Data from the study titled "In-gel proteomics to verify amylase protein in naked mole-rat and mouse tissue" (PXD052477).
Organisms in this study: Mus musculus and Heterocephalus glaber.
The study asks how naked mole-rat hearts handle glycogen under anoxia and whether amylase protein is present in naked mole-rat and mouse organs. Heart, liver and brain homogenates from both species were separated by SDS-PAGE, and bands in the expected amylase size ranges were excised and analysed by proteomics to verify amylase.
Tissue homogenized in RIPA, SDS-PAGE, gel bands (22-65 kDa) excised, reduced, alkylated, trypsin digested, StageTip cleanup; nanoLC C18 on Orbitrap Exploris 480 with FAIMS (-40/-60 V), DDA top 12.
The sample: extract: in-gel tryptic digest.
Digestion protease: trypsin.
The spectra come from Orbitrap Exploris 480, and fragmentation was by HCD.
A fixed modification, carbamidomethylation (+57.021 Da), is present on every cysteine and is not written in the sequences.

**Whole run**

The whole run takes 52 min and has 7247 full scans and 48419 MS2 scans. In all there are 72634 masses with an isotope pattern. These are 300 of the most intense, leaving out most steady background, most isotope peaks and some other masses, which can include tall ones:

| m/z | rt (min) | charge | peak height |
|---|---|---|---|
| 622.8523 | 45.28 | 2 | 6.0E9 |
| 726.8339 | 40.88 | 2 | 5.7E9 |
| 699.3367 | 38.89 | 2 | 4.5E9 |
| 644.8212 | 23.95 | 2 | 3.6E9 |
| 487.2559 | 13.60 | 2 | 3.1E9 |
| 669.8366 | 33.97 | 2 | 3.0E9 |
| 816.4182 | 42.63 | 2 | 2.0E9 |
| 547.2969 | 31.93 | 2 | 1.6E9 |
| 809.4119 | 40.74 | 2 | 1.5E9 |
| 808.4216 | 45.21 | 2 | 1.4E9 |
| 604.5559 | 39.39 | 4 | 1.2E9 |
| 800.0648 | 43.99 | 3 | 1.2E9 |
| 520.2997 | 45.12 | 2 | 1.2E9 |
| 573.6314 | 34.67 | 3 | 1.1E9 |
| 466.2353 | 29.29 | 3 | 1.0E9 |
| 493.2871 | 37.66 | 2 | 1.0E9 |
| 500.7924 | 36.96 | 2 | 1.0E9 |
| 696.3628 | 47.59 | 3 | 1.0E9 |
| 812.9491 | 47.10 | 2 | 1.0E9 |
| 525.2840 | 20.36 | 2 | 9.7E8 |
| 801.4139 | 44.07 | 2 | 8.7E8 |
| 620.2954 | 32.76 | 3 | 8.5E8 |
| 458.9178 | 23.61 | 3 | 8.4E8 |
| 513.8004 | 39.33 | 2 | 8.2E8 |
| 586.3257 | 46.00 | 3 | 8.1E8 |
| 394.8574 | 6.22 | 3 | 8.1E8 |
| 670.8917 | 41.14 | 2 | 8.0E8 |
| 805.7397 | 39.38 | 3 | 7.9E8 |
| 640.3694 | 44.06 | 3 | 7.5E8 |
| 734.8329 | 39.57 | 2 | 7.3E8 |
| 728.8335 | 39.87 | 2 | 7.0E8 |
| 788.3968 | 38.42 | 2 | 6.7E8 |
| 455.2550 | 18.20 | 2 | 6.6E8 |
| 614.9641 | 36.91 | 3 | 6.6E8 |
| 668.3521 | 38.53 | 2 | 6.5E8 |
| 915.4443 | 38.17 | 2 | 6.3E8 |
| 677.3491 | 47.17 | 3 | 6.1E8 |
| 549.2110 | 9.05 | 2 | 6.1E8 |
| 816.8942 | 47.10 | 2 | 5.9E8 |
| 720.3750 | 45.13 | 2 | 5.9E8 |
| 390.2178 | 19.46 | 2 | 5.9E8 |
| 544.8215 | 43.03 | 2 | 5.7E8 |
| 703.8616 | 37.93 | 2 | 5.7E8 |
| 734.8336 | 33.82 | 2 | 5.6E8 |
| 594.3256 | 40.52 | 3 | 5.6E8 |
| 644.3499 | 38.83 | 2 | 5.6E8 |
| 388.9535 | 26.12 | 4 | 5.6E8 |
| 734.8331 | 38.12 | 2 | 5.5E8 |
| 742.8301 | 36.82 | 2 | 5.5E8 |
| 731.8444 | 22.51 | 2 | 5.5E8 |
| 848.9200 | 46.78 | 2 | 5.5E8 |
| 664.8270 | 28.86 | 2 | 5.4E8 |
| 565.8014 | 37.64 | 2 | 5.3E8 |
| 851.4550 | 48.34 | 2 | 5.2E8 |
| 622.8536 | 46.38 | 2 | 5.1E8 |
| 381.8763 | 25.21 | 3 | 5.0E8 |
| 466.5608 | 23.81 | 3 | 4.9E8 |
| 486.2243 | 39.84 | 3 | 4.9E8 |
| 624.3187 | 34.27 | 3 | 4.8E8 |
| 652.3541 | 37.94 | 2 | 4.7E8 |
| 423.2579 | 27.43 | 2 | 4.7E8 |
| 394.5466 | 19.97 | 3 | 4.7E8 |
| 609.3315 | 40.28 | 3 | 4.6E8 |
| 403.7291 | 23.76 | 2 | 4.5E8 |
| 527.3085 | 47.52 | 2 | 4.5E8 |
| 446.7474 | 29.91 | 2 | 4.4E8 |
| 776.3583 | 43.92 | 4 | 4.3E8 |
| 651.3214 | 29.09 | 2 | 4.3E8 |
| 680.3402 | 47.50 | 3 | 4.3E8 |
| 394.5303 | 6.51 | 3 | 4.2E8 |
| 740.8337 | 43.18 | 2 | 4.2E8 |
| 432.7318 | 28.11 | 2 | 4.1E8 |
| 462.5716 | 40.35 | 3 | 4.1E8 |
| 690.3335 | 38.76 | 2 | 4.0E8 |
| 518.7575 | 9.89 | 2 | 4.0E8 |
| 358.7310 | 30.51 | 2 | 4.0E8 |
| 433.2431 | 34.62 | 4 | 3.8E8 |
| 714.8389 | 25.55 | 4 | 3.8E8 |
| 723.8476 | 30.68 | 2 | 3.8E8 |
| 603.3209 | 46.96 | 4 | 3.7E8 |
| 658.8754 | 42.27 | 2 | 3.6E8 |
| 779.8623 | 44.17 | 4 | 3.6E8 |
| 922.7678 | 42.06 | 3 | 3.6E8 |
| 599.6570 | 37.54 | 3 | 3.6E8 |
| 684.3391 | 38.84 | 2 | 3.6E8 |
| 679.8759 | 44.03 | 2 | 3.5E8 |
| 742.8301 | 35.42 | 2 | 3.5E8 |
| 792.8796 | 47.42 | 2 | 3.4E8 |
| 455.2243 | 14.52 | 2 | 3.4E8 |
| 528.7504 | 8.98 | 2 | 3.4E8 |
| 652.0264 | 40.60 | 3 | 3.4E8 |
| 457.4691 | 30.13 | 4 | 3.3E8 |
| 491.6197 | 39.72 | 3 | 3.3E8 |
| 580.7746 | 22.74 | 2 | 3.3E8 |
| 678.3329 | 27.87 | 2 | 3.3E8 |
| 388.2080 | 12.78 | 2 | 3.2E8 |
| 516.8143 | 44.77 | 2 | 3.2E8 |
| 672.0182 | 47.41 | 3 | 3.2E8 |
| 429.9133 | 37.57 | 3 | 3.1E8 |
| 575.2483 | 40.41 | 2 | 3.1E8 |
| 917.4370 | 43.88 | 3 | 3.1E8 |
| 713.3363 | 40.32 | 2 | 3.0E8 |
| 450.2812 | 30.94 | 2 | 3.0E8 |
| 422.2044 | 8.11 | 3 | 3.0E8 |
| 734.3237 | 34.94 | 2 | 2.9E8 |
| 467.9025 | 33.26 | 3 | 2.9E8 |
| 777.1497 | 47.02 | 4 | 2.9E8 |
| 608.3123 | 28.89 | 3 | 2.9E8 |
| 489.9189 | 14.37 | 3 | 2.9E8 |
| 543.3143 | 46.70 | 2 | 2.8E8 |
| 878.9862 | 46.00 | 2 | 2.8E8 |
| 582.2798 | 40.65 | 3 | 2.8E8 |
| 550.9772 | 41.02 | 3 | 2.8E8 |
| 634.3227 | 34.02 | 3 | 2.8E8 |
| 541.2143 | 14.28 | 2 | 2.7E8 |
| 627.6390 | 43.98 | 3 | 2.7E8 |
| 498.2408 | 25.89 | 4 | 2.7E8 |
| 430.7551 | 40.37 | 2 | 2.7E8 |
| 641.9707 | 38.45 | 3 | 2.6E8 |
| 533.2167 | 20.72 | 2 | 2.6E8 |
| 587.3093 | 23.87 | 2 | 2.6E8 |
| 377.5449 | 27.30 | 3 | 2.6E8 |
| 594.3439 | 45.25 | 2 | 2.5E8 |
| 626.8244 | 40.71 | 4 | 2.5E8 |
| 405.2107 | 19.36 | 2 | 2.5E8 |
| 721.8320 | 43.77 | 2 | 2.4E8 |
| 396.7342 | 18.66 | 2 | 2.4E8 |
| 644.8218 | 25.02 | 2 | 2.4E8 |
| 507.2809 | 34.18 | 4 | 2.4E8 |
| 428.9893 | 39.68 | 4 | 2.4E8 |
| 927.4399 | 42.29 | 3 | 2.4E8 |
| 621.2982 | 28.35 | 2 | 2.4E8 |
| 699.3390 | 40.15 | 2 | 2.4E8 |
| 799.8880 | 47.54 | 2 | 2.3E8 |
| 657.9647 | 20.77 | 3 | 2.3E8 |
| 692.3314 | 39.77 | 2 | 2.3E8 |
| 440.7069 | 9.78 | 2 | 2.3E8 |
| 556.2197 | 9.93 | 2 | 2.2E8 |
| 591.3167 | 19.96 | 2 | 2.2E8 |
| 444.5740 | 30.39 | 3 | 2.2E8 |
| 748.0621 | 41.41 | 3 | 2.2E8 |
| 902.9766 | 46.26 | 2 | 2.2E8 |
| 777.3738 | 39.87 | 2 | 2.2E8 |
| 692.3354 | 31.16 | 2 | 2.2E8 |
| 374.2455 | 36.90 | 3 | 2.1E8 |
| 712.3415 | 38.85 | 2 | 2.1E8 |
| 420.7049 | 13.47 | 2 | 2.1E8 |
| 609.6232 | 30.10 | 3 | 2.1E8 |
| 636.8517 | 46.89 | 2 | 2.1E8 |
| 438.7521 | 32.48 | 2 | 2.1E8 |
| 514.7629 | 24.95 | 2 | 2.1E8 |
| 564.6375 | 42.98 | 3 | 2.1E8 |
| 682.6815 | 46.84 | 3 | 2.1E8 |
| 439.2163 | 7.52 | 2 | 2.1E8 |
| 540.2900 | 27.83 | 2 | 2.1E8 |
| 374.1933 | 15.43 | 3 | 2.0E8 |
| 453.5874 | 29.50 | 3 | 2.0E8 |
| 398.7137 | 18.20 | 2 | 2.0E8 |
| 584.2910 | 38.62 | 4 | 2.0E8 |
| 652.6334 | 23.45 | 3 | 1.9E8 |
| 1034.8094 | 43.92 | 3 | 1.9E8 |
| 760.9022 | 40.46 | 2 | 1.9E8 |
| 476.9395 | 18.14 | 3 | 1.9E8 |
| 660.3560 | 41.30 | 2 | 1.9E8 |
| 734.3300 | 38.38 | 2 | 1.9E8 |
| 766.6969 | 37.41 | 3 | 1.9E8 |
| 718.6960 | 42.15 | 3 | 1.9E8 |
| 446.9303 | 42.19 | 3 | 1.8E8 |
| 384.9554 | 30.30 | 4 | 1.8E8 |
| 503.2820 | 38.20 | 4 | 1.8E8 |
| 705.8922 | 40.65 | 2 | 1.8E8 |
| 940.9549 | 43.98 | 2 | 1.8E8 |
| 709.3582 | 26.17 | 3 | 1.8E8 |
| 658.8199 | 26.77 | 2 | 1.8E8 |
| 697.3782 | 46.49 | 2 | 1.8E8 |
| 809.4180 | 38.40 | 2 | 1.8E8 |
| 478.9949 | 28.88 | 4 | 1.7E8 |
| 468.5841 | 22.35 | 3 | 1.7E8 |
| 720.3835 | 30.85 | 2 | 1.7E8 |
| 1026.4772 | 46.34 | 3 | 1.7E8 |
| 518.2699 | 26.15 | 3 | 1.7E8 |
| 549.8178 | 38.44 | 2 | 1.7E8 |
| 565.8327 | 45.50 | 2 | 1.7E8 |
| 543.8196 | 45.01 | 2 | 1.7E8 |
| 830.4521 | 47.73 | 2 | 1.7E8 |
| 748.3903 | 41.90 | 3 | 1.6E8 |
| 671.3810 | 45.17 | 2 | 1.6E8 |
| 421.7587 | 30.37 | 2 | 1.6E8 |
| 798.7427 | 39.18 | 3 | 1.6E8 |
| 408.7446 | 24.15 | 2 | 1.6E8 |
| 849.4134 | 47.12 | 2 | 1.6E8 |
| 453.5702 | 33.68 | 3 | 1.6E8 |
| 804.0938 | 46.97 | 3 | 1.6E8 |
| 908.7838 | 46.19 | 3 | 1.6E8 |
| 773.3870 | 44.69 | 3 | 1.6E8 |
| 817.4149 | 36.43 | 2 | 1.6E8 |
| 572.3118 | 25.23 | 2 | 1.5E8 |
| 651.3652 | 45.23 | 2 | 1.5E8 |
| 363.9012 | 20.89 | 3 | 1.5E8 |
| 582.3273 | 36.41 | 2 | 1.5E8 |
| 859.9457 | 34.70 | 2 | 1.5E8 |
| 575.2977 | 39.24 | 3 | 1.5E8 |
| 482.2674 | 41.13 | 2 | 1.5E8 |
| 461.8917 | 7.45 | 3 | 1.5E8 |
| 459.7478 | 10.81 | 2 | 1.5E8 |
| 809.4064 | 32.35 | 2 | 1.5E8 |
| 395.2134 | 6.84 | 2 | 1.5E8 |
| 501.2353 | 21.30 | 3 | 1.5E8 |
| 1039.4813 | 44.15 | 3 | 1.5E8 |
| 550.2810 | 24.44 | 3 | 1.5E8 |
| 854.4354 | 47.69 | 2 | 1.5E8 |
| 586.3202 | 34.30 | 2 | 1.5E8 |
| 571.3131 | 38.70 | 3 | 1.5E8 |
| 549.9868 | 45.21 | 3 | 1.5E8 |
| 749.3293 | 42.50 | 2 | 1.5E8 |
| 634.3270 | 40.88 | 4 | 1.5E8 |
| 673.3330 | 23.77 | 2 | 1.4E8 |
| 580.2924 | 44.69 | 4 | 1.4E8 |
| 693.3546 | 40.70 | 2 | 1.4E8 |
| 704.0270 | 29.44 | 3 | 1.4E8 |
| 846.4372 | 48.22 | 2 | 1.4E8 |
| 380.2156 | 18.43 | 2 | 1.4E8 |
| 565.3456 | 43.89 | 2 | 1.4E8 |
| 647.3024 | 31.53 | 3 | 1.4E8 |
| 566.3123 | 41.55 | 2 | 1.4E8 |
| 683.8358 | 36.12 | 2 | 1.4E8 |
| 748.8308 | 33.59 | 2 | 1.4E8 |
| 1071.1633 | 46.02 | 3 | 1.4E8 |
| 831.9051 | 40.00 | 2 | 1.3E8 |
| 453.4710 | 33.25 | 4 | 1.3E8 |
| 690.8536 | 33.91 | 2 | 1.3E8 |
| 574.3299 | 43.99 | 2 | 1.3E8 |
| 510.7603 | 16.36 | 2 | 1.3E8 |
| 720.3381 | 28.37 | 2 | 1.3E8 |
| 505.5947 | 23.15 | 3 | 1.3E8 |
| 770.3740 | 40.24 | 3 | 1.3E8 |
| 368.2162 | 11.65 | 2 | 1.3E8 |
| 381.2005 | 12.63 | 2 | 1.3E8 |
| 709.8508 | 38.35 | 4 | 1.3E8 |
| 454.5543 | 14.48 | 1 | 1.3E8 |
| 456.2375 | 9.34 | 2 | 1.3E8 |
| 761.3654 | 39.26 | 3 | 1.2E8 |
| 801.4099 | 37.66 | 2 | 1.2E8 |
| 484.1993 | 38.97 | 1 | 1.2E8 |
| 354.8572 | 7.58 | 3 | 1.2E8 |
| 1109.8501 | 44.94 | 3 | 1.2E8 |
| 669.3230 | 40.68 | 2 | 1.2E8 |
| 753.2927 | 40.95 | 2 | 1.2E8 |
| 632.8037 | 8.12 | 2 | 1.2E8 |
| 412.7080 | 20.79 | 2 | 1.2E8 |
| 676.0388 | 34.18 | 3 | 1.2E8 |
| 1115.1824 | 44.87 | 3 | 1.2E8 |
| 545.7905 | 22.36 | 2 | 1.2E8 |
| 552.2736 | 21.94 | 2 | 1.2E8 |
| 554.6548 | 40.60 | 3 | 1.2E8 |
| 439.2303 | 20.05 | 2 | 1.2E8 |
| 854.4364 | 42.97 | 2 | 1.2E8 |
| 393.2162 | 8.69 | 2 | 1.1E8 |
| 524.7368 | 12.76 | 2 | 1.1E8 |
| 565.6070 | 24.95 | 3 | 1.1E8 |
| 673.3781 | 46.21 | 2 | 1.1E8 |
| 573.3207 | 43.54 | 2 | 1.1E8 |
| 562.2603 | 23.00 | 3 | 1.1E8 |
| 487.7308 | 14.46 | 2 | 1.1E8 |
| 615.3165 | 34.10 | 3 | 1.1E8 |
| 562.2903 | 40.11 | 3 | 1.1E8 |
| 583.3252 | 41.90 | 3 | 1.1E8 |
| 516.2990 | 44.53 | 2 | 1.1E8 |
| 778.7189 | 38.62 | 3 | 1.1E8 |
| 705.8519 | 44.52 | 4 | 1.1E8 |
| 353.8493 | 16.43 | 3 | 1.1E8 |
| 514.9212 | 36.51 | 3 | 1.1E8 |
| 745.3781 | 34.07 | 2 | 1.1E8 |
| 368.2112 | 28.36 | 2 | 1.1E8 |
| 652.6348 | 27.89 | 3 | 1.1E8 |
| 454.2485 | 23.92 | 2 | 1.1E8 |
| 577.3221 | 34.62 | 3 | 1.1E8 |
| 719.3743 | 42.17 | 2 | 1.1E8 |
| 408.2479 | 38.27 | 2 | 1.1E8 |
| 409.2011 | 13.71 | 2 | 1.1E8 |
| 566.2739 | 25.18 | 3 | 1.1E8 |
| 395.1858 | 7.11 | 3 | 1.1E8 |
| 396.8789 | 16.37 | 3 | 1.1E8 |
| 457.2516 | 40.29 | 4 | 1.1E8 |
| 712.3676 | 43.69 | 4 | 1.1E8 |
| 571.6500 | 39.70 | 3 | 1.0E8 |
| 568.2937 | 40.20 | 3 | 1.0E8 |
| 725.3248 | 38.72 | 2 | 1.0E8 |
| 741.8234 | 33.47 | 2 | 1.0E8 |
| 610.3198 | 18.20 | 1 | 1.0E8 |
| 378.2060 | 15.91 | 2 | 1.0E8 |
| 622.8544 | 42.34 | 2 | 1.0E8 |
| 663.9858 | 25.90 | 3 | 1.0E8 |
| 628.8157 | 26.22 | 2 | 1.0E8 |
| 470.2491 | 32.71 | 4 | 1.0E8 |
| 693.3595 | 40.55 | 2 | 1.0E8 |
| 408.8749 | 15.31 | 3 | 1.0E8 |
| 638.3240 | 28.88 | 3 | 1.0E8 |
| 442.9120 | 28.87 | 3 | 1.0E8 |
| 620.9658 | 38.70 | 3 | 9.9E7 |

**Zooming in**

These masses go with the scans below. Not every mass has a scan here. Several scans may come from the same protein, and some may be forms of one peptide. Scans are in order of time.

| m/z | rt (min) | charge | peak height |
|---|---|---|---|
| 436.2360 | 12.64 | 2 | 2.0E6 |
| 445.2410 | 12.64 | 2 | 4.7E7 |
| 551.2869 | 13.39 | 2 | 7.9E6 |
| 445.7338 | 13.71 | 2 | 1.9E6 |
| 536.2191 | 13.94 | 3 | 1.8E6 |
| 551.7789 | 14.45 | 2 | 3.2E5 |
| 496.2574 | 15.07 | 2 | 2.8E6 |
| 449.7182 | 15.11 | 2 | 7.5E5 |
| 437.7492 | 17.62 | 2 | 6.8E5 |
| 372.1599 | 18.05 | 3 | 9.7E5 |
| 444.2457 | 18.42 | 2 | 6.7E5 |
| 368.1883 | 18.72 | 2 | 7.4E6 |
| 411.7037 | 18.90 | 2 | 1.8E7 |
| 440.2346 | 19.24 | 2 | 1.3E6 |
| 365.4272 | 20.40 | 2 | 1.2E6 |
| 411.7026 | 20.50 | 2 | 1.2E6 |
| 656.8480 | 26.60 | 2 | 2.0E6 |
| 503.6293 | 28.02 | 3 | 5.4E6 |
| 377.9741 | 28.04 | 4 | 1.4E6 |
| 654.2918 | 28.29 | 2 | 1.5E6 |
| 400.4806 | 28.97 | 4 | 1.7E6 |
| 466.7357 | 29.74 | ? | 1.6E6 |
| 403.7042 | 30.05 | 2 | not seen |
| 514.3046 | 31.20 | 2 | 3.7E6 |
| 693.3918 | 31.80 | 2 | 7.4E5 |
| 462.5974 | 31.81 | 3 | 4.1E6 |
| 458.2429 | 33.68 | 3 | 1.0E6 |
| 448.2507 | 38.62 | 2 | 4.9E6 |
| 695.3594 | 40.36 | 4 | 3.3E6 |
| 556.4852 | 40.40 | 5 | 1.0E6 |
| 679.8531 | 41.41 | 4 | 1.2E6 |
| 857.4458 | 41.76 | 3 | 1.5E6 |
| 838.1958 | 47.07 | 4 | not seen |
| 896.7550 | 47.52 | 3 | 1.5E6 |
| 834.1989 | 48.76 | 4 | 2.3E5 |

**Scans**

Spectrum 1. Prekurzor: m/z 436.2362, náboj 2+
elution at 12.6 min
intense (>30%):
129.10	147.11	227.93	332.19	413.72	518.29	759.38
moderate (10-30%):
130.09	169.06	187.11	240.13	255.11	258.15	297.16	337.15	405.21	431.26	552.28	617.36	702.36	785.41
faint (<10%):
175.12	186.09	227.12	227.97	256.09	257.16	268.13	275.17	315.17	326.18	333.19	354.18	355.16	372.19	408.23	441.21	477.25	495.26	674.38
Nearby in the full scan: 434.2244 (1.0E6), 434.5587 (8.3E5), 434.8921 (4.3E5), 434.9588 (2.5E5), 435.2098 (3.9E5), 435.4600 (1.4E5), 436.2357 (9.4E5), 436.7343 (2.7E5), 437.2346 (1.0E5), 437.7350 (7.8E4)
Explained peaks:
y1 +K: 147.11
y2 +Q: 275.17
y3 +G: 332.19
y4 +V: 431.26
y5 +S: 518.29
y6 +V: 617.36
y7 +G: 674.38
b3 +NT[Dehydrated]G: 255.11
b4 +V: 354.18
b5 +S: 441.21
y1-H2O: 129.10
y1-NH3: 130.09
y2-H2O: 257.16
y2-NH3: 258.15
y3-NH3: 315.17
b4-NH3: 337.15
a3: 227.12
a4: 326.18
internal-GQ: 186.09
internal-VS: 187.11
internal-T[Dehydrated]GV: 240.13
Possible sequences: {"NT[Dehydrated]GVSVGQK": "85%"}

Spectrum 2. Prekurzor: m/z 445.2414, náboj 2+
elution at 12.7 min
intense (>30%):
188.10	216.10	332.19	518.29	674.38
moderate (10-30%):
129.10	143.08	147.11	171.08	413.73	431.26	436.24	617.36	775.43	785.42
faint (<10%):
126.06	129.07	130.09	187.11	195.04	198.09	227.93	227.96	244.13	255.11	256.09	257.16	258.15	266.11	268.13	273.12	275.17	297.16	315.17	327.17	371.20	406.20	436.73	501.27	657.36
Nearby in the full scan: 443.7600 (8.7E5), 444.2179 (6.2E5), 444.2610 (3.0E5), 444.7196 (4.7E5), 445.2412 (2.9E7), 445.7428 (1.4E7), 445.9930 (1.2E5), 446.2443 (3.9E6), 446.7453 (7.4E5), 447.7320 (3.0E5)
Relative to scan 1, this peptide measures about 18.01 Da heavier. The peaks in common include that scan's y1, y2, y3, y4, y5, y6 and y7. Moved by the same mass: scan 1's b3 to 273.12.
Explained peaks:
y1 +K: 147.11
y2 +Q: 275.17
y3 +G: 332.19
y4 +V: 431.26
y5 +S: 518.29
y6 +V: 617.36
y7 +G: 674.38
y8 +T: 775.43
b2 +NT: 216.10
b3 +G: 273.12
y1-H2O: 129.10
y1-NH3: 130.09
y2-H2O: 257.16
y2-NH3: 258.15
y3-NH3: 315.17
y5-NH3: 501.27
y7-NH3: 657.36
b2-H2O: 198.09
b3-H2O: 255.11
b3-NH3: 256.09
a2: 188.10
prec-H2O++: 436.24
prec-NH3++: 436.73
internal-VS: 187.11
internal-GVS: 244.13
Possible sequences: {"NTGVSVGQK": "99%"}

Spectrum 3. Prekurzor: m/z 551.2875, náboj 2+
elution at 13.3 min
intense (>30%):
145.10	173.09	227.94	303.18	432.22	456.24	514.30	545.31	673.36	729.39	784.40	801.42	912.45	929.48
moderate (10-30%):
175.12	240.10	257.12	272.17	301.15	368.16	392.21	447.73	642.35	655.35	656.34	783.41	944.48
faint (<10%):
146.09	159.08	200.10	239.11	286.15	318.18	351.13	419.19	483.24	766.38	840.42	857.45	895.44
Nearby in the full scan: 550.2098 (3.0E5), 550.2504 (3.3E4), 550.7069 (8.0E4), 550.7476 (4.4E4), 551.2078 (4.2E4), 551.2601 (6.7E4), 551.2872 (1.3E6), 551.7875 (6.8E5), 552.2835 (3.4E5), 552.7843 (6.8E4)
Explained peaks:
y1 +R: 175.12
y2 +Q: 303.18
y3 +E: 432.22
y4 +L: 545.31
y5 +Q: 673.36
y6 +Q: 801.42
y7 +Q: 929.48
b2 +TA: 173.09
b3 +Q: 301.15
y2-NH3: 286.15
y5-H2O: 655.35
y5-NH3: 656.34
y6-H2O: 783.41
y6-NH3: 784.40
y6-H2O++: 392.21
y7-NH3: 912.45
y7-H2O++: 456.24
a2: 145.10
internal-AQ: 200.10
internal-QQ: 257.12
Possible sequences: {"TAQQQLEQR": "99%"}

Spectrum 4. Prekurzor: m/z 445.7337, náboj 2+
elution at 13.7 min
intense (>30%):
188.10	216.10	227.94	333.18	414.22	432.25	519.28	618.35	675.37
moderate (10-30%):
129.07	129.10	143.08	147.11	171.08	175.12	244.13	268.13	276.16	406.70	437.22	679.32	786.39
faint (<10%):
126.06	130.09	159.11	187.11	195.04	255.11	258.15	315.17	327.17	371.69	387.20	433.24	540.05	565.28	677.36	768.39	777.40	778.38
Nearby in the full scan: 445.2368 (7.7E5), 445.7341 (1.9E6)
Compared with scan 2, this peptide measures about 0.98 Da heavier. Shared peaks include that scan's b2 and y1. Moved by the same mass: that scan's y2 to 276.16, y3 to 333.18, y4 to 432.25, y5 to 519.28, y6 to 618.35.
Explained peaks:
y1 +K: 147.11
y2 +Q[Deamidated]: 276.16
y3 +G: 333.18
y4 +V: 432.25
y5 +S: 519.28
y6 +V: 618.35
y7 +G: 675.37
b2 +NT: 216.10
y1-H2O: 129.10
y1-NH3: 130.09
y2-H2O: 258.15
y3-H2O: 315.17
b3-H2O: 255.11
a2: 188.10
prec-NH3++: 437.22
internal-VS-CO: 159.11
internal-VS: 187.11
internal-GVS: 244.13
Possible sequences: {"NTGVSVGQ[Deamidated]K": "99%"}

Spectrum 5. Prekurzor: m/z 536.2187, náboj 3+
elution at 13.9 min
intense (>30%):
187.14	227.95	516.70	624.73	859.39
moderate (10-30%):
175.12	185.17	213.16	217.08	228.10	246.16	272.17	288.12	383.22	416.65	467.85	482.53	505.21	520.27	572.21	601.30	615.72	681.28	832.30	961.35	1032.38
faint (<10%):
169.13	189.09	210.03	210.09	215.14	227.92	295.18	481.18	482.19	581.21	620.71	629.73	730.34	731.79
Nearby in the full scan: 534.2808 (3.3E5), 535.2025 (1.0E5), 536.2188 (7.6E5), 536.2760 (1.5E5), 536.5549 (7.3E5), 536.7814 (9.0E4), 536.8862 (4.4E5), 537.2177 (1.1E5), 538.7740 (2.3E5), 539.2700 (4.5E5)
Explained peaks: no assignments
Possible sequences: unknown

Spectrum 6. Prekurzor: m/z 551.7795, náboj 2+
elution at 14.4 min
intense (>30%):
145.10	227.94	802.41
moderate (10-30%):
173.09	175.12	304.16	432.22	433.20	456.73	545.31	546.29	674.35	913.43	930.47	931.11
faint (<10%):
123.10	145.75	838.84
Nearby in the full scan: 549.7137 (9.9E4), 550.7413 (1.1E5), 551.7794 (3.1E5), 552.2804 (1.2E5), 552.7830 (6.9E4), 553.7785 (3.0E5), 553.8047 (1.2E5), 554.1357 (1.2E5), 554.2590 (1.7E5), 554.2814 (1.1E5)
Compared with scan 3, the neutral mass is about 0.98 Da heavier. Shared peaks include that scan's b2 and y1. Moved by the same mass: that scan's y2 to 304.16, y3 to 433.20, y4 to 546.29, y5 to 674.35, y6 to 802.41.
Explained peaks:
y1 +R: 175.12
y2 +Q[Deamidated]: 304.16
y3 +E: 433.20
y4 +L: 546.29
y5 +Q: 674.35
y6 +Q: 802.41
y7 +Q: 930.47
b2 +TA: 173.09
y7-NH3: 913.43
y7-H2O++: 456.73
a2: 145.10
Possible sequences: {"TAQQQLEQ[Deamidated]R": "90%", "TAQQQ[Deamidated]LEQR": "5%"}
The site of the modification is ambiguous.

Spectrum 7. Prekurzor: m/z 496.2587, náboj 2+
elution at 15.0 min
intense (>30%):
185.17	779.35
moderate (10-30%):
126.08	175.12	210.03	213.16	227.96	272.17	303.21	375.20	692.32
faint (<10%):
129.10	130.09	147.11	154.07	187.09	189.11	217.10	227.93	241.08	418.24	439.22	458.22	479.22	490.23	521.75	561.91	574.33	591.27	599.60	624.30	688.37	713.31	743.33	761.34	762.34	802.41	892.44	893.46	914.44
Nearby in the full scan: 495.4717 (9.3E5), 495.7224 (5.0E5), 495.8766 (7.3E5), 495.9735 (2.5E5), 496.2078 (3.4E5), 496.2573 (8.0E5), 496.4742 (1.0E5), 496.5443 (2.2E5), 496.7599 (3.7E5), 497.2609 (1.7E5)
Explained peaks:
y1 +R: 175.12
y3 +AE: 375.20
y4 +D: 490.23
y5 +T: 591.27
y6 +T: 692.32
y7 +S: 779.35
y8 +I: 892.44
b2 +VI: 213.16
y7-H2O: 761.34
a2: 185.17
Possible sequences: {"VISTTDAER": "99%"}

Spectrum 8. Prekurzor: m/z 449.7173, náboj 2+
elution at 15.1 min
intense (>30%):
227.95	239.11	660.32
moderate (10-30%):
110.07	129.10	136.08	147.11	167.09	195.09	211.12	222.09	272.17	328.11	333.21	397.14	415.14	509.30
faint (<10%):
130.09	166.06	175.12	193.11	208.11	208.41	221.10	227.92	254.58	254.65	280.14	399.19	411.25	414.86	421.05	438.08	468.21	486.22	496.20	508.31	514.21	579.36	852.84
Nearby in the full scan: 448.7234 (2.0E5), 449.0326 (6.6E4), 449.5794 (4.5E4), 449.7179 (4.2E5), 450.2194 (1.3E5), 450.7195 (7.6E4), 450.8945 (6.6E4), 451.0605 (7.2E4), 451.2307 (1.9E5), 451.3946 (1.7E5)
Explained peaks: no assignments
Possible sequences: unknown

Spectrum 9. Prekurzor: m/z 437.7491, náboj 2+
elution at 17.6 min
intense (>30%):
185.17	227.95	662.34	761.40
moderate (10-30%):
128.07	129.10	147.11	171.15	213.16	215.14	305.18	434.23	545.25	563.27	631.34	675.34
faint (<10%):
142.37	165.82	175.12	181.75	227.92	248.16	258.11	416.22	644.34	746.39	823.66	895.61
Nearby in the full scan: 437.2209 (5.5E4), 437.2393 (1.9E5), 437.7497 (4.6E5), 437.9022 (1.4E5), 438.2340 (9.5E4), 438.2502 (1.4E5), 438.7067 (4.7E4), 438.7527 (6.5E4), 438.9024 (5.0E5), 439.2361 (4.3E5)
Explained peaks:
y1 +K: 147.11
y2 +T: 248.16
y3 +G: 305.18
y4 +E: 434.23
y5 +E: 563.27
y6 +V: 662.34
y7 +V: 761.40
b2 +IV: 213.16
y1-H2O: 129.10
y4-H2O: 416.22
y5-H2O: 545.25
a2: 185.17
Possible sequences: {"IVVEEGTK": "99%"}

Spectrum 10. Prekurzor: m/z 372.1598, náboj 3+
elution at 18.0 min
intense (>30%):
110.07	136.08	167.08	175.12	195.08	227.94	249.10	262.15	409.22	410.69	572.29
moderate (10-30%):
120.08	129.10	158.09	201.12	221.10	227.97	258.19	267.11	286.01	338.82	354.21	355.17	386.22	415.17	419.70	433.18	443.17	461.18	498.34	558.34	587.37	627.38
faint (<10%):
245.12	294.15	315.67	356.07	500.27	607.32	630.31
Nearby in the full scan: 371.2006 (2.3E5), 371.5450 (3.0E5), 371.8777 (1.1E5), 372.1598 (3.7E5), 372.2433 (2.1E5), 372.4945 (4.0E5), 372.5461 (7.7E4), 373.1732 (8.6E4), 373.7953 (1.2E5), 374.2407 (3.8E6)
Explained peaks:
y1 +R: 175.12
y2 +S: 262.15
y3 +F: 409.22
y4 +Y: 572.29
y5++ +H: 355.17
y6++ +E: 419.70
y1-NH3: 158.09
y2-NH3: 245.12
internal-EH-H2O: 249.10
internal-EH: 267.11
imm. H: 110.07
imm. F: 120.08
imm. Y: 136.08
Possible sequences: {"EM[Oxidation]EHYFSR": "99%"}

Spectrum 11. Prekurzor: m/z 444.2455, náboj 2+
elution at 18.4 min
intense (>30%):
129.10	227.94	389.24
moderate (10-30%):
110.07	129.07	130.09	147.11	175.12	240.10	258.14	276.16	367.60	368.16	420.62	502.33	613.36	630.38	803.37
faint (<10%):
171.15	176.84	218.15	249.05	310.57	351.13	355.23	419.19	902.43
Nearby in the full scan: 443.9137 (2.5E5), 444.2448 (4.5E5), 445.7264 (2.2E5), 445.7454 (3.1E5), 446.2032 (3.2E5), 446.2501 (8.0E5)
Explained peaks: no assignments
Possible sequences: no peptide assigned

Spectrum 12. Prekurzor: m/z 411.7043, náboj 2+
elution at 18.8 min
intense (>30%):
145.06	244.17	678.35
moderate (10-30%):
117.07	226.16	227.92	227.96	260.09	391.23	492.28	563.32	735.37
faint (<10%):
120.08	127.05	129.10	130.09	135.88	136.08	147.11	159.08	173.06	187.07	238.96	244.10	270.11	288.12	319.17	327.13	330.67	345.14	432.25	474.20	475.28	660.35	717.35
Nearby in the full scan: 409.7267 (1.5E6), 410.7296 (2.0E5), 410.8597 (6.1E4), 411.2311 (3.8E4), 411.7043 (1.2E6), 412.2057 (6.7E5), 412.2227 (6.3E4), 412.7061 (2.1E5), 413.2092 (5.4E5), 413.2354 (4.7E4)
Explained peaks:
y1 +K: 147.11
y2 +P: 244.17
y3 +F: 391.23
y4 +T: 492.28
y5 +A: 563.32
y6 +D: 678.35
y7 +G: 735.37
b2 +SG: 145.06
b3 +D: 260.09
y1-H2O: 129.10
y1-NH3: 130.09
y2-H2O: 226.16
y6-H2O++: 330.67
y7-H2O: 717.35
b2-H2O: 127.05
a2: 117.07
internal-DA-CO: 159.08
internal-GD: 173.06
internal-DA: 187.07
internal-GDA: 244.10
internal-DAT-H2O: 270.11
internal-DAT: 288.12
internal-GDAT: 345.14
imm. F: 120.08
Possible sequences: {"SGDATFPK": "99%"}

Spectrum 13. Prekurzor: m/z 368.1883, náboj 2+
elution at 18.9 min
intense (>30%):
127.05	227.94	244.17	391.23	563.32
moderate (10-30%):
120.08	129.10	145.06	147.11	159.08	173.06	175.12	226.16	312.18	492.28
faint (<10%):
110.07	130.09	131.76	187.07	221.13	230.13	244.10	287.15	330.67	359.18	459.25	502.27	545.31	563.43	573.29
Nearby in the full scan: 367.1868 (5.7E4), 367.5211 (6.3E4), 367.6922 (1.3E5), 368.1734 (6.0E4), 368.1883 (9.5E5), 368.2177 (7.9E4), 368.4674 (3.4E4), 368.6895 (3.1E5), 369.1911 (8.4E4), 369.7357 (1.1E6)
Compared with scan 12, this peptide measures about 87.03 Da lighter. Shared peaks include that scan's y1, y2, y3, y4 and y5. Moved by the same mass: scan 12's b3 to 173.06 (b2 here).
Explained peaks:
y1 +K: 147.11
y2 +P: 244.17
y3 +F: 391.23
y4 +T: 492.28
y5 +A: 563.32
b2 +GD: 173.06
b3 +A: 244.10
y1-H2O: 129.10
y1-NH3: 130.09
y2-H2O: 226.16
y5-H2O: 545.31
y6-H2O++: 330.67
a2: 145.06
prec-H2O++: 359.18
internal-DA-CO: 159.08
internal-DA: 187.07
imm. F: 120.08
Possible sequences: {"GDATFPK": "99%"}

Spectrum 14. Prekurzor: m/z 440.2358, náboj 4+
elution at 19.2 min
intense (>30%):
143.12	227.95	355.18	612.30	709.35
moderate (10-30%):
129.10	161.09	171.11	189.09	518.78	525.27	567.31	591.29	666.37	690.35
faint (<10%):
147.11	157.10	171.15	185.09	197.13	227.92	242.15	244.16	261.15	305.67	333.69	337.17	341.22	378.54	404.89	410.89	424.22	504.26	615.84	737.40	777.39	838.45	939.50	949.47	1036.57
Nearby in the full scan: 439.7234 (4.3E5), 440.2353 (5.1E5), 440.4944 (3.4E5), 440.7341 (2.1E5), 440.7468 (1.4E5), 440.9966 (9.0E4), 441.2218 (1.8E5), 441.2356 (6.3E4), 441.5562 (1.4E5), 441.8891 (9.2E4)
Explained peaks:
y1 +K: 147.11
y2 +P: 244.16
y3 +P: 341.22
y3++: 171.11
b6: 612.30
b7 +P: 709.35
b7++: 355.18
b10++ +PKD: 525.27
y1-H2O: 129.10
Possible sequences: {"DAPKEAPPKDAPAEPPK": "50%"}
Likely co-fragmented peptide: TSVSGNWK [z=2] - b2 189.09, y4 504.26, y5 591.29, y6 690.35, y7 777.39

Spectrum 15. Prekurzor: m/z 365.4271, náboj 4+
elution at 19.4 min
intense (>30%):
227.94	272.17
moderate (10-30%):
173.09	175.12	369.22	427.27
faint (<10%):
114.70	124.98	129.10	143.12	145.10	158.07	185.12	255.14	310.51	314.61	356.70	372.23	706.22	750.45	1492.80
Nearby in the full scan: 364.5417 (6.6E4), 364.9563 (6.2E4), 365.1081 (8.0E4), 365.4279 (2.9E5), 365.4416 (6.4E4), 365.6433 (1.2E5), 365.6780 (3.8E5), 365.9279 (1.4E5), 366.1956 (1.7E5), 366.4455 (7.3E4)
Explained peaks: no assignments
Possible sequences: no reliable match

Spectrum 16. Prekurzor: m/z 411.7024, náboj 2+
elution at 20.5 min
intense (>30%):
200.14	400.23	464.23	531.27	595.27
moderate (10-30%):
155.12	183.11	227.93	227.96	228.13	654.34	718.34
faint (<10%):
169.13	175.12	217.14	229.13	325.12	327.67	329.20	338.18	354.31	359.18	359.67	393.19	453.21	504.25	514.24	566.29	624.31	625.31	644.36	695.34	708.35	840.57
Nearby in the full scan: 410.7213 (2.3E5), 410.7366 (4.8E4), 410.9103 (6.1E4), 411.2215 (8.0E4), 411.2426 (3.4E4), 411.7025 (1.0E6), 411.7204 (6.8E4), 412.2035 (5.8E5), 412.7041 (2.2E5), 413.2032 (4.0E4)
Explained peaks:
y1 +R: 175.12
y3 +M[Oxidation]A: 393.19
y4 +A: 464.23
y5 +M: 595.27
y6 +L: 708.35
b2 +NL: 228.13
b3 +M: 359.18
y2-NH3: 229.13
y3-CH4SO: 329.20
y4-CH4SO: 400.23
y5-CH4SO: 531.27
a2: 200.14
Possible sequences: {"NLMAM[Oxidation]AR": "99%"}

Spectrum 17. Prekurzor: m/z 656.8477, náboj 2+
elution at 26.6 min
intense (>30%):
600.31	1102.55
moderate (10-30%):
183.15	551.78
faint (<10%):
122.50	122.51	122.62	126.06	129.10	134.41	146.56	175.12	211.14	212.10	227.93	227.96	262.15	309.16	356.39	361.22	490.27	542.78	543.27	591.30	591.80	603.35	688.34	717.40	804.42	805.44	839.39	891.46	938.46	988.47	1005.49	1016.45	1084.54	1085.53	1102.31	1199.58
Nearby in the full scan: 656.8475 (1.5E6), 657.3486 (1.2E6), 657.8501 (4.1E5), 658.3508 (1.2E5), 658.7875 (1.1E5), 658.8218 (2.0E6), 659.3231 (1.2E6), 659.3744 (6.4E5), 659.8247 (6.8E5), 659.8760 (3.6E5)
Explained peaks:
y1 +R: 175.12
y2 +S: 262.15
y3 +V: 361.22
y4 +E: 490.27
y5 +L: 603.35
y6 +N: 717.40
y7 +S: 804.42
y8 +S: 891.46
y9 +N: 1005.49
y10 +P: 1102.55
y10++: 551.78
y11++ +P: 600.31
b2 +IP: 211.14
y9-NH3: 988.47
y10-H2O: 1084.54
y10-NH3: 1085.53
y10-H2O++: 542.78
y10-NH3++: 543.27
y11-H2O++: 591.30
y11-NH3++: 591.80
a2: 183.15
internal-PN: 212.10
internal-PPN: 309.16
Possible sequences: {"IPPNSSNLEVSR": "99%"}

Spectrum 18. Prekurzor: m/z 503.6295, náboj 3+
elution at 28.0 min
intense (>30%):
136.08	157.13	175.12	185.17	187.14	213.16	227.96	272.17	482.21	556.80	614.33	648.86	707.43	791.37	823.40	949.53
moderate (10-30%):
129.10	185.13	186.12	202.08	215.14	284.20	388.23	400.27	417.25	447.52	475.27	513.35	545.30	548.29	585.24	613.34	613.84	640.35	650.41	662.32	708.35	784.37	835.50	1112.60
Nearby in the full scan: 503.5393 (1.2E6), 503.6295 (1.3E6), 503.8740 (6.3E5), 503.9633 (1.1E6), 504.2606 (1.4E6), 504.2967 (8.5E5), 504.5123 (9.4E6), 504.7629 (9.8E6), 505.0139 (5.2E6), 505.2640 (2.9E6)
Explained peaks:
y1 +R: 175.12
y2 +P: 272.17
y3 +K: 400.27
y4 +I: 513.35
y5 +H: 650.41
y6 +G: 707.43
y7 +Q: 835.50
y8 +N: 949.53
y8++: 475.27
y9 +Y: 1112.60
y9++: 556.80
y10++ +L: 613.34
y11++ +A: 648.86
b2 +LV: 213.16
b3 +A: 284.20
y9-NH3++: 548.29
y11-NH3++: 640.35
a2: 185.17
imm. Y: 136.08
Possible sequences: {"LVALYNQGHIKPR": "99%"}

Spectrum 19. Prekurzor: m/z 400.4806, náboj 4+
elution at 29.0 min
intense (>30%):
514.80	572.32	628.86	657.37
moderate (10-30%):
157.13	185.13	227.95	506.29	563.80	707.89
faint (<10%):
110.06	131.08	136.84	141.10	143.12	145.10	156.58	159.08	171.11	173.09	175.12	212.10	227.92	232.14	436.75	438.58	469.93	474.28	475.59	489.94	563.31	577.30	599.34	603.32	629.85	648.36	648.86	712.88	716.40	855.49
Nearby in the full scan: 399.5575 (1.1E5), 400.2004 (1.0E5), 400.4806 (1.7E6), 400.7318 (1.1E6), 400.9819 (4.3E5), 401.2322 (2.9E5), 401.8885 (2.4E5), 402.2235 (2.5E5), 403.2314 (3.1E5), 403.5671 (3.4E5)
Explained peaks:
y1 +R: 175.12
y2 +G: 232.14
y4 +NK: 474.28
y5 +E: 603.32
y6 +I: 716.40
y7++ +R: 436.75
y9++ +GV: 514.80
y10++ +D: 572.32
y11++ +L: 628.86
y12++ +G: 657.37
y12+++: 438.58
y13++ +T: 707.89
b2 +LA: 185.13
b11++: 563.31
b14++ +NKG: 712.88
y7-NH3: 855.49
y9-NH3++: 506.29
y10-NH3++: 563.80
y12-H2O++: 648.36
y12-NH3++: 648.86
a2: 157.13
internal-TG-CO: 131.08
internal-GL-CO: 143.12
internal-AT-CO: 145.10
internal-TG: 159.08
internal-GL: 171.11
internal-AT: 173.09
Possible sequences: {"LATGLDGVRIENKGR": "99%"}

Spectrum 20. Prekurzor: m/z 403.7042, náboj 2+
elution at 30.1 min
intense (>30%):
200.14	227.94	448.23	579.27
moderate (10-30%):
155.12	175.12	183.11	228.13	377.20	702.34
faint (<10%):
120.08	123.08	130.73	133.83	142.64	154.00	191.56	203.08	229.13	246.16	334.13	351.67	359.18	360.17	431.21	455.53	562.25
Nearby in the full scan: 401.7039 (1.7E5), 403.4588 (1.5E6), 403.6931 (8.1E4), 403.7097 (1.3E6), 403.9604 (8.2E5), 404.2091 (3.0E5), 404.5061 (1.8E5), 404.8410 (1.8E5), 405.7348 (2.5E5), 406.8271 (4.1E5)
Compared with scan 16, this peptide measures about 16.00 Da lighter. Recurring here: scan 16's b2, b3 and y1. Shifted by that mass: scan 16's y3 to 377.20, y4 to 448.23, y5 to 579.27.
Explained peaks:
y1 +R: 175.12
y2 +A: 246.16
y3 +M: 377.20
y4 +A: 448.23
y5 +M: 579.27
b2 +NL: 228.13
b3 +M: 359.18
y2-NH3: 229.13
y3-NH3: 360.17
y4-NH3: 431.21
y5-NH3: 562.25
a2: 200.14
internal-MA: 203.08
Possible sequences: {"NLMAMAR": "99%"}

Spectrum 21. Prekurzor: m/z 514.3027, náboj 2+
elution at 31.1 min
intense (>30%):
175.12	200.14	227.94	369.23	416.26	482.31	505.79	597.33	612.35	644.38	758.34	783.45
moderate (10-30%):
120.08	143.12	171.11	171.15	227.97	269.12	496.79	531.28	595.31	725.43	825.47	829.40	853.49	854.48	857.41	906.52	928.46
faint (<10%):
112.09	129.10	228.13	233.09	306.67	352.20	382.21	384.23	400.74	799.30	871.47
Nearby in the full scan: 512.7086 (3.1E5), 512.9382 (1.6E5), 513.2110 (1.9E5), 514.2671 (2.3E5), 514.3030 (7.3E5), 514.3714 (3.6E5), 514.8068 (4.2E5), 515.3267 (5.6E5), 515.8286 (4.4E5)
Explained peaks:
y1 +R: 175.12
y3 +LQ: 416.26
y4 +D: 531.28
y5 +L: 644.38
y6++ +R: 400.74
b2 +NL: 228.13
b3 +R: 384.23
b5 +LD: 612.35
b5++: 306.67
b6 +L: 725.43
b7 +Q: 853.49
y6-NH3: 783.45
b5-NH3: 595.31
a2: 200.14
prec-NH3++: 505.79
imm. R-NH3: 112.09
Possible sequences: {"NLRLDLQR": "85%"}

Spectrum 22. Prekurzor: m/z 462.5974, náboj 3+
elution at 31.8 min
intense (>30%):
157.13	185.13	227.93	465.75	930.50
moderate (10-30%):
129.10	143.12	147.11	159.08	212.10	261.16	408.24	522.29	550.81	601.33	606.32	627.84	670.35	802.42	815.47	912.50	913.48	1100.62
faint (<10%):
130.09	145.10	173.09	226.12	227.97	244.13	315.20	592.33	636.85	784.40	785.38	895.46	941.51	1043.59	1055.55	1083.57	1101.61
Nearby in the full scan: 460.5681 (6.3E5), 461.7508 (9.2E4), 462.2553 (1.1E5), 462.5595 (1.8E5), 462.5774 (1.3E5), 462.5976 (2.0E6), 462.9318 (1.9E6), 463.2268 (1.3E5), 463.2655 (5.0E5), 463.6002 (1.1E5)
Against scan 19, the neutral mass is about 213.12 Da lighter. Shared peaks include that scan's b2. Shifted by that mass, divided by the ion's charge: scan 19's y4 to 261.16 (y2 here), y9++ to 408.24 (y7++ here), y10++ to 465.75 (y8++ here), y11++ to 522.29 (y9++ here), y12++ to 550.81 (y10++ here).
Explained peaks:
y1 +K: 147.11
y2 +N: 261.16
y7: 815.47
y7++: 408.24
y8 +D: 930.50
y8++: 465.75
y9 +L: 1043.59
y9++: 522.29
y10++ +G: 550.81
y11++ +T: 601.33
y12++ +A: 636.85
b2 +LA: 185.13
y1-H2O: 129.10
y1-NH3: 130.09
y2-NH3: 244.13
y8-H2O: 912.50
y8-NH3: 913.48
y10-NH3: 1083.57
y11-H2O++: 592.33
y12-H2O++: 627.84
a2: 157.13
internal-AT-CO: 145.10
internal-TG: 159.08
internal-AT: 173.09
Possible sequences: {"LATGLDGVRIENK": "99%"}

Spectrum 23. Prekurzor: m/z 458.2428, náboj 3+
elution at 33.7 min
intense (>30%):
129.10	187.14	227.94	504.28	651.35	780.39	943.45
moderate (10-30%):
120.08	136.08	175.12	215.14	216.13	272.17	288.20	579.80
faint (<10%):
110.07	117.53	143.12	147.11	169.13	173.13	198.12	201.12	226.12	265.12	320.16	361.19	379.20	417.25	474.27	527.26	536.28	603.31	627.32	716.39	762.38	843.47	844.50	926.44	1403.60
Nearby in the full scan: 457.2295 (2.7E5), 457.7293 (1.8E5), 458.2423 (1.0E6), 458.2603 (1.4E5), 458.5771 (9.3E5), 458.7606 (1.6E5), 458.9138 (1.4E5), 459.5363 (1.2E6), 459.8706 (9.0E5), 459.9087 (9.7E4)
Explained peaks:
y1 +R: 175.12
y2 +I: 288.20
y3 +E: 417.25
y4 +S: 504.28
y5 +F: 651.35
y6 +E: 780.39
y7 +Y: 943.45
y8++ +K: 536.28
y9++ +S: 579.80
b2 +TL: 215.14
y6-H2O: 762.38
y10-H2O++: 627.32
a2: 187.14
internal-LS-CO: 173.13
internal-SK-H2O: 198.12
internal-LS: 201.12
internal-SK: 216.13
internal-SKY-H2O: 361.19
internal-SKY: 379.20
imm. F: 120.08
imm. Y: 136.08
Possible sequences: {"TLSKYEFSEIR": "99%"}

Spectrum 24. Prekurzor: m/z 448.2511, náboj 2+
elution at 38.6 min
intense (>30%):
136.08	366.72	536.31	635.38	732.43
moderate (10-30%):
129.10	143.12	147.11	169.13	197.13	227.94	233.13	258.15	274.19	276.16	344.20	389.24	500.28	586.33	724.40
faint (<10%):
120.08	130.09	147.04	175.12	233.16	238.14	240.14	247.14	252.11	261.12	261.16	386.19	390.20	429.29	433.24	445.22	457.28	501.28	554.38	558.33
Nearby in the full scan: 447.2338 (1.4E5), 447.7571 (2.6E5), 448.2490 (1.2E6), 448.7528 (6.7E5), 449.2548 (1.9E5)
Explained peaks:
y1 +K: 147.11
y2 +E: 276.16
y3 +L: 389.24
y4 +F: 536.31
y5 +V: 635.38
y6 +P: 732.43
y6++: 366.72
b2 +YP: 261.12
y1-H2O: 129.10
y1-NH3: 130.09
y2-H2O: 258.15
a2: 233.13
internal-PV-CO: 169.13
internal-PV: 197.13
internal-FL-CO: 233.16
internal-VF: 247.14
internal-FL: 261.16
internal-PVF: 344.20
internal-FLE: 390.20
internal-PVFL: 457.28
internal-PVFLE: 586.33
imm. F: 120.08
imm. Y: 136.08
Possible sequences: {"YPVFLEK": "99%"}

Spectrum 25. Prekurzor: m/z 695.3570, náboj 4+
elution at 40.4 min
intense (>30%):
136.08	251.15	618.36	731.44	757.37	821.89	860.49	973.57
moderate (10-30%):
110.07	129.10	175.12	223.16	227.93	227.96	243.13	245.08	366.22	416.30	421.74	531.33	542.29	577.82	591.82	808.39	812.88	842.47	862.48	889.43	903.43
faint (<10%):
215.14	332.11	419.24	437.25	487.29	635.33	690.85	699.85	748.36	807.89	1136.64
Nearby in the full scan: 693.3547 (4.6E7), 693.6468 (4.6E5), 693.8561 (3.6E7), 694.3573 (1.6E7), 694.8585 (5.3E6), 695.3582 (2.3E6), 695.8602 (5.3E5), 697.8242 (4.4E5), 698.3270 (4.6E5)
Explained peaks:
y1 +R: 175.12
y3 +IK: 416.30
y4 +D: 531.33
y5 +S: 618.36
y6 +I: 731.44
y6++: 366.22
y7 +E: 860.49
y8 +L: 973.57
y8++: 487.29
y9 +Y: 1136.64
y11++ +DE: 690.85
b2 +HL: 251.15
b4 +SV: 437.25
b10++: 542.29
b11++ +V: 591.82
b12++ +S: 635.33
b13++ +E: 699.85
b14++ +D: 757.37
b15++ +E: 821.89
b16++ +Y: 903.43
y7-H2O: 842.47
y7-H2O++: 421.74
b4-H2O: 419.24
b14-H2O++: 748.36
b15-H2O++: 812.88
a2: 223.16
internal-LE-CO: 215.14
internal-LE: 243.13
internal-ED: 245.08
internal-SED: 332.11
imm. H: 110.07
imm. Y: 136.08
Possible sequences: {"HLSVKEGQGFVSEDEYLEISDIKR": "99%"}

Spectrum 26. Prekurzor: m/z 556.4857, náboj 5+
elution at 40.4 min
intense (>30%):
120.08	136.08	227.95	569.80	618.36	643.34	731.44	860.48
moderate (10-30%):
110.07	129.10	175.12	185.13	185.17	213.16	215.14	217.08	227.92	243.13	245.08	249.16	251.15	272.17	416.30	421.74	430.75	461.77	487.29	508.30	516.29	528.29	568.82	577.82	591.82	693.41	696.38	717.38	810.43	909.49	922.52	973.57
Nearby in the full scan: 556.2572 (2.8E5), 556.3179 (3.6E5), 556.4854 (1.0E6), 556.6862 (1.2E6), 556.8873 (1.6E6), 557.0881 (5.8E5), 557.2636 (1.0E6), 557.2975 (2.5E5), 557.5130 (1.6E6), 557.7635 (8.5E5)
Same neutral mass as scan 25, in a different charge state and at about the same time. Recurring here: scan 25's b11++, y1, y3, y5, y6, y7, y8 and y8++.
Explained peaks:
y1 +R: 175.12
y3 +IK: 416.30
y5 +SD: 618.36
y6 +I: 731.44
y7 +E: 860.48
y7++: 430.75
y8 +L: 973.57
y8++: 487.29
y9++ +Y: 568.82
b2 +HL: 251.15
b11++: 591.82
y7-H2O++: 421.74
internal-LE-CO: 215.14
internal-SE: 217.08
internal-LE: 243.13
internal-ED: 245.08
imm. H: 110.07
imm. F: 120.08
imm. Y: 136.08
Possible sequences: {"HLSVKEGQGFVSEDEYLEISDIKR": "90%"}

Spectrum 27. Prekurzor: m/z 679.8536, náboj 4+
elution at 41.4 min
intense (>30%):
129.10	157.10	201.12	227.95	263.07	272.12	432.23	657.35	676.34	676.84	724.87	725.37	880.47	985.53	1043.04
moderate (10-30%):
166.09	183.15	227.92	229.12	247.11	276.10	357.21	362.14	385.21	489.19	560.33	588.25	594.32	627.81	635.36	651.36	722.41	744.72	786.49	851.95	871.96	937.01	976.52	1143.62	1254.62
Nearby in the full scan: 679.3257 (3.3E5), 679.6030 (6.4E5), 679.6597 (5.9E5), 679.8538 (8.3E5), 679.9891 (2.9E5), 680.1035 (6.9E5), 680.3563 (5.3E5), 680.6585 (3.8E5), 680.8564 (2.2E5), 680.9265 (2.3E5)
Explained peaks:
y4: 432.23
y5 +K: 560.33
y7 +LL: 786.49
y10 +GYH: 1143.62
y13++ +TAK: 722.41
y16++ +GSD: 851.95
y17++ +G: 880.47
y18++ +L: 937.01
y19++ +P: 985.53
y19+++: 657.35
y20++ +D: 1043.04
y21+++ +M[Oxidation]: 744.72
b2 +GV: 157.10
b3 +D: 272.12
b4 +I: 385.21
y17-NH3++: 871.96
y19-H2O++: 976.52
a2: 129.10
a4: 357.21
internal-DI-CO: 201.12
internal-DI: 229.12
internal-VM[Oxidation]: 247.11
internal-M[Oxidation]D: 263.07
internal-VM[Oxidation]D: 362.14
Possible sequences: {"GVDIVM[Oxidation]DPLGGSDTAKGYHLLKPMGK as its M+1 isotope": "99%"}

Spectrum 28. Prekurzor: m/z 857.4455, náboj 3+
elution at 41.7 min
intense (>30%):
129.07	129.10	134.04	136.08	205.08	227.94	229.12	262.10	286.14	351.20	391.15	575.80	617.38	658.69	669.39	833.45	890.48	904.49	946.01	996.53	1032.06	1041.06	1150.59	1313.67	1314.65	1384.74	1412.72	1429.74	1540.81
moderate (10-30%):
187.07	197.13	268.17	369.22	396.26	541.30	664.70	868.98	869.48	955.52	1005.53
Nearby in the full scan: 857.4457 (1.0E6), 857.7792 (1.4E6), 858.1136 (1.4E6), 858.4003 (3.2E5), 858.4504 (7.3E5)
Explained peaks:
y1 +D: 134.04
y2 +A: 205.08
y3 +G: 262.10
y4 +E: 391.15
b5: 617.38
b7 +SE: 833.45
b8 +G: 890.48
b10 +PY: 1150.59
b10++: 575.80
b12 +YV: 1412.72
b13 +K: 1540.81
b15++ +PV: 868.98
b16++ +A: 904.49
b18++ +TT: 1005.53
b19++ +A: 1041.06
y2-H2O: 187.07
b17-H2O++: 946.01
b18-H2O++: 996.53
b19-H2O++: 1032.06
internal-GA: 129.07
internal-PV: 197.13
internal-VE: 229.12
internal-PVA: 268.17
internal-VEG: 286.14
internal-PVAT: 369.22
internal-KPVA: 396.26
internal-PVATTA: 541.30
imm. Y: 136.08
b15++ M+1: 869.48
Possible sequences: {"LRAYLSEGPYYVKPVATTAVEGAD": "99%"}

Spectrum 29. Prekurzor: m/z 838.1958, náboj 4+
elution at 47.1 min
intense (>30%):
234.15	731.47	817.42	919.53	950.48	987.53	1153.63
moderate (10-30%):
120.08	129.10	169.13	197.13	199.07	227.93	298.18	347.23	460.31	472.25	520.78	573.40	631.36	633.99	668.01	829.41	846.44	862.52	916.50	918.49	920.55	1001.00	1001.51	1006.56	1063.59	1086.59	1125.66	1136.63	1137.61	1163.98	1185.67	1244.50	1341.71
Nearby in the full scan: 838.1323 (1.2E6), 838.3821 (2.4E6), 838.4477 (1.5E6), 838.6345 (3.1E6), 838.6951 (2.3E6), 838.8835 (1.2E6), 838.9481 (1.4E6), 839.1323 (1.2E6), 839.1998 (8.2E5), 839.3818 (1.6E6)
Explained peaks:
y6: 631.36
y8 +GE: 817.42
y9 +V: 916.50
y10 +A: 987.53
y11 +V: 1086.59
y12 +V: 1185.67
y20++: 950.48
y20+++: 633.99
y21++ +T: 1001.00
b7: 846.44
b8++ +P: 472.25
b9++ +P: 520.78
b10 +L: 1153.63
y1-H2O: 129.10
y20-CH4SO++: 918.49
b7-NH3: 829.41
b10-NH3: 1136.63
internal-PVT: 298.18
y21++ M+1: 1001.51
Possible sequences: {"QGLYDRLPPLPVTPGM[Oxidation]EGAGVVVAVGEGVGDRK": "90%"}

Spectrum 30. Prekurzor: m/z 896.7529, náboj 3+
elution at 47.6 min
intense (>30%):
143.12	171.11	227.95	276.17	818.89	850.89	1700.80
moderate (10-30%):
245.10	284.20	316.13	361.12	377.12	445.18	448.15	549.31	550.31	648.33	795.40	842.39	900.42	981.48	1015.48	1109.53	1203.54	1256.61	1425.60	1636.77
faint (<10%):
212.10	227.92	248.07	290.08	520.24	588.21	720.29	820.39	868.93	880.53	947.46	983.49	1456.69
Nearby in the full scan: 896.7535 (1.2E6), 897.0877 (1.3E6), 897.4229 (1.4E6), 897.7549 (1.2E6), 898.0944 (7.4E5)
Explained peaks:
y2 +TR: 276.17
y4 +ED: 520.24
y5 +K: 648.33
y6 +F: 795.40
y7 +W: 981.48
y8 +Q: 1109.53
y9 +F: 1256.61
y11 +AE: 1456.69
y13++ +PM[Oxidation]: 850.89
y14++ +V: 900.42
b2 +GI: 171.11
b3 +L: 284.20
y13-CH4SO: 1636.77
y13-CH4SO++: 818.89
y13-NH3++: 842.39
a2: 143.12
internal-PM[Oxidation]: 245.10
internal-SC: 248.07
internal-CE: 290.08
internal-PM[Oxidation]A: 316.13
internal-CEA: 361.12
internal-SCE: 377.12
internal-PM[Oxidation]AE: 445.18
internal-SCEA: 448.15
Possible sequences: {"GILSCEASAVPM[Oxidation]AEFQWFKEDTR": "99%"}

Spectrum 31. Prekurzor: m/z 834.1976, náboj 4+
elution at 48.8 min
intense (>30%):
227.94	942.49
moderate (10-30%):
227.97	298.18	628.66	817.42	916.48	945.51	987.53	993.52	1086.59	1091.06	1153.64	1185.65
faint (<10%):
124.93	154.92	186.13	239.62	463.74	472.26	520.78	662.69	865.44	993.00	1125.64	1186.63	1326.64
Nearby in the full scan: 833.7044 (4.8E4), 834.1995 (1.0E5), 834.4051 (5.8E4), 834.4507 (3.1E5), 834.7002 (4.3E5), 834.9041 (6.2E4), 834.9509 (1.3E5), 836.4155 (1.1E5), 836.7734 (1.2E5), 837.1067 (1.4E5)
Relative to scan 29, this peptide measures about 15.99 Da lighter. Shared peaks include scan 29's b8++, b9++, b10, y8, y9, y10, y11 and y12. Moved by the same mass, divided by the ion's charge: that scan's y20++ to 942.49, y20+++ to 628.66, y21++ to 993.00.
Explained peaks:
y8: 817.42
y9 +V: 916.48
y10 +A: 987.53
y11 +V: 1086.59
y12 +V: 1185.65
y18++: 865.44
y20++ +PG: 942.49
y20+++: 628.66
y21++ +T: 993.00
y23++ +PV: 1091.06
b8++: 472.26
b9++ +P: 520.78
b10 +L: 1153.64
b8-NH3++: 463.74
a10: 1125.64
internal-PVT: 298.18
Possible sequences: {"QGLYDRLPPLPVTPGMEGAGVVVAVGEGVGDRK": "90%"}

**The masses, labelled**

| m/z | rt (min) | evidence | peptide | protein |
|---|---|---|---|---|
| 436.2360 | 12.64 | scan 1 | NT[Dehydrated]GVSVGQK | Opcml |
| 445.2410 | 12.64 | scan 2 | NTGVSVGQK | Opcml |
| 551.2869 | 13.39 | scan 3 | TAQQQLEQR | Ermn |
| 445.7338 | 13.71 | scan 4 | NTGVSVGQ[Deamidated]K | Opcml |
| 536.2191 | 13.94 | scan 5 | unassigned | - |
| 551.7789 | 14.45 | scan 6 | TAQQQLEQ[Deamidated]R (site uncertain) | Ermn |
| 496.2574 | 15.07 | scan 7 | VISTTDAER | Pgm3 |
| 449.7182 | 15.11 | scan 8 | unassigned | - |
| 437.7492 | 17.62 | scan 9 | IVVEEGTK | Pdhx |
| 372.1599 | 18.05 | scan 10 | EM[Oxidation]EHYFSR | Pgm3 |
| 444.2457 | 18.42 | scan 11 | unassigned | - |
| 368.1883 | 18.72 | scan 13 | GDATFPK | Opcml |
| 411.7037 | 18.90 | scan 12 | SGDATFPK | Opcml |
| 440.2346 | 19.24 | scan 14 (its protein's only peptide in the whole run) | DAPKEAPPKDAPAEPPK (only a guess) | Mybpc2, if the peptide is right (rests on one peptide) |
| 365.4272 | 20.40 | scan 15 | unassigned | - |
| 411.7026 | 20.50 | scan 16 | NLMAM[Oxidation]AR | Vat1 |
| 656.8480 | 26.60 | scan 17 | IPPNSSNLEVSR | Ermn |
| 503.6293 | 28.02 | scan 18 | LVALYNQGHIKPR | Vat1 |
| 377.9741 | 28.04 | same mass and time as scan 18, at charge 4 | LVALYNQGHIKPR | Vat1 |
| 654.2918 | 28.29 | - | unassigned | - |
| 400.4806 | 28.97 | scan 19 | LATGLDGVRIENKGR | Opcml |
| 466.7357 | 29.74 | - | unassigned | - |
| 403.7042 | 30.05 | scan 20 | NLMAMAR | Vat1 |
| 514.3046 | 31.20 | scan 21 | NLRLDLQR | Psmd5 |
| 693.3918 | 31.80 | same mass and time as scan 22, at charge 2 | LATGLDGVRIENK | Opcml |
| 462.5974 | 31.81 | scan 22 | LATGLDGVRIENK | Opcml |
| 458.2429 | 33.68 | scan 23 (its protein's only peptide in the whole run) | TLSKYEFSEIR | Creld2 (rests on one peptide) |
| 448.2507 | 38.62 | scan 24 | YPVFLEK | Psmd5 |
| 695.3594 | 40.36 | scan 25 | HLSVKEGQGFVSEDEYLEISDIKR | Opcml |
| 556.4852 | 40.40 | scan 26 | HLSVKEGQGFVSEDEYLEISDIKR | Opcml |
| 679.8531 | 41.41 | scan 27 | GVDIVM[Oxidation]DPLGGSDTAKGYHLLKPMGK as its M+1 isotope | Vat1 |
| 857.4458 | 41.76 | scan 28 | LRAYLSEGPYYVKPVATTAVEGAD | Psmd5 |
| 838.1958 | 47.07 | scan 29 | QGLYDRLPPLPVTPGM[Oxidation]EGAGVVVAVGEGVGDRK | Vat1 |
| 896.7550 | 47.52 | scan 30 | GILSCEASAVPM[Oxidation]AEFQWFKEDTR | Opcml |
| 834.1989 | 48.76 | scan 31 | QGLYDRLPPLPVTPGMEGAGVVVAVGEGVGDRK | Vat1 |

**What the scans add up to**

- Scans 1, 2, 4, 12, 13, 19, 22, 25, 26 and 30: 7 peptides of Opioid binding protein/cell adhesion molecule-like (Opcml, G5E8G3, Mus musculus). These scans cover residues 33-40, 171-194 and 231-277 of its 345 residues.
- Scans 3, 6 and 17: 2 peptides of Ermin (Ermn, Q5EBJ4, Mus musculus). These scans cover residues 118-129 and 134-142 of its 281 residues.
- Scans 7 and 10: 2 peptides of Phosphoacetylglucosamine mutase (Pgm3, Q9CYR6, Mus musculus). These scans cover residues 223-230 and 461-469 of its 542 residues.
- Scans 16, 18, 20, 27, 29 and 31: 4 peptides of Synaptic vesicle membrane protein VAT-1 homolog (Vat1, Q62465, Mus musculus). These scans cover residues 110-142, 269-294, 310-316 and 358-370 of its 406 residues.
- Scans 21, 24 and 28: 3 peptides of 26S proteasome non-ATPase regulatory subunit 5 (Psmd5, Q8BJY1, Mus musculus). These scans cover residues 83-90, 293-299 and 481-504 of its 504 residues.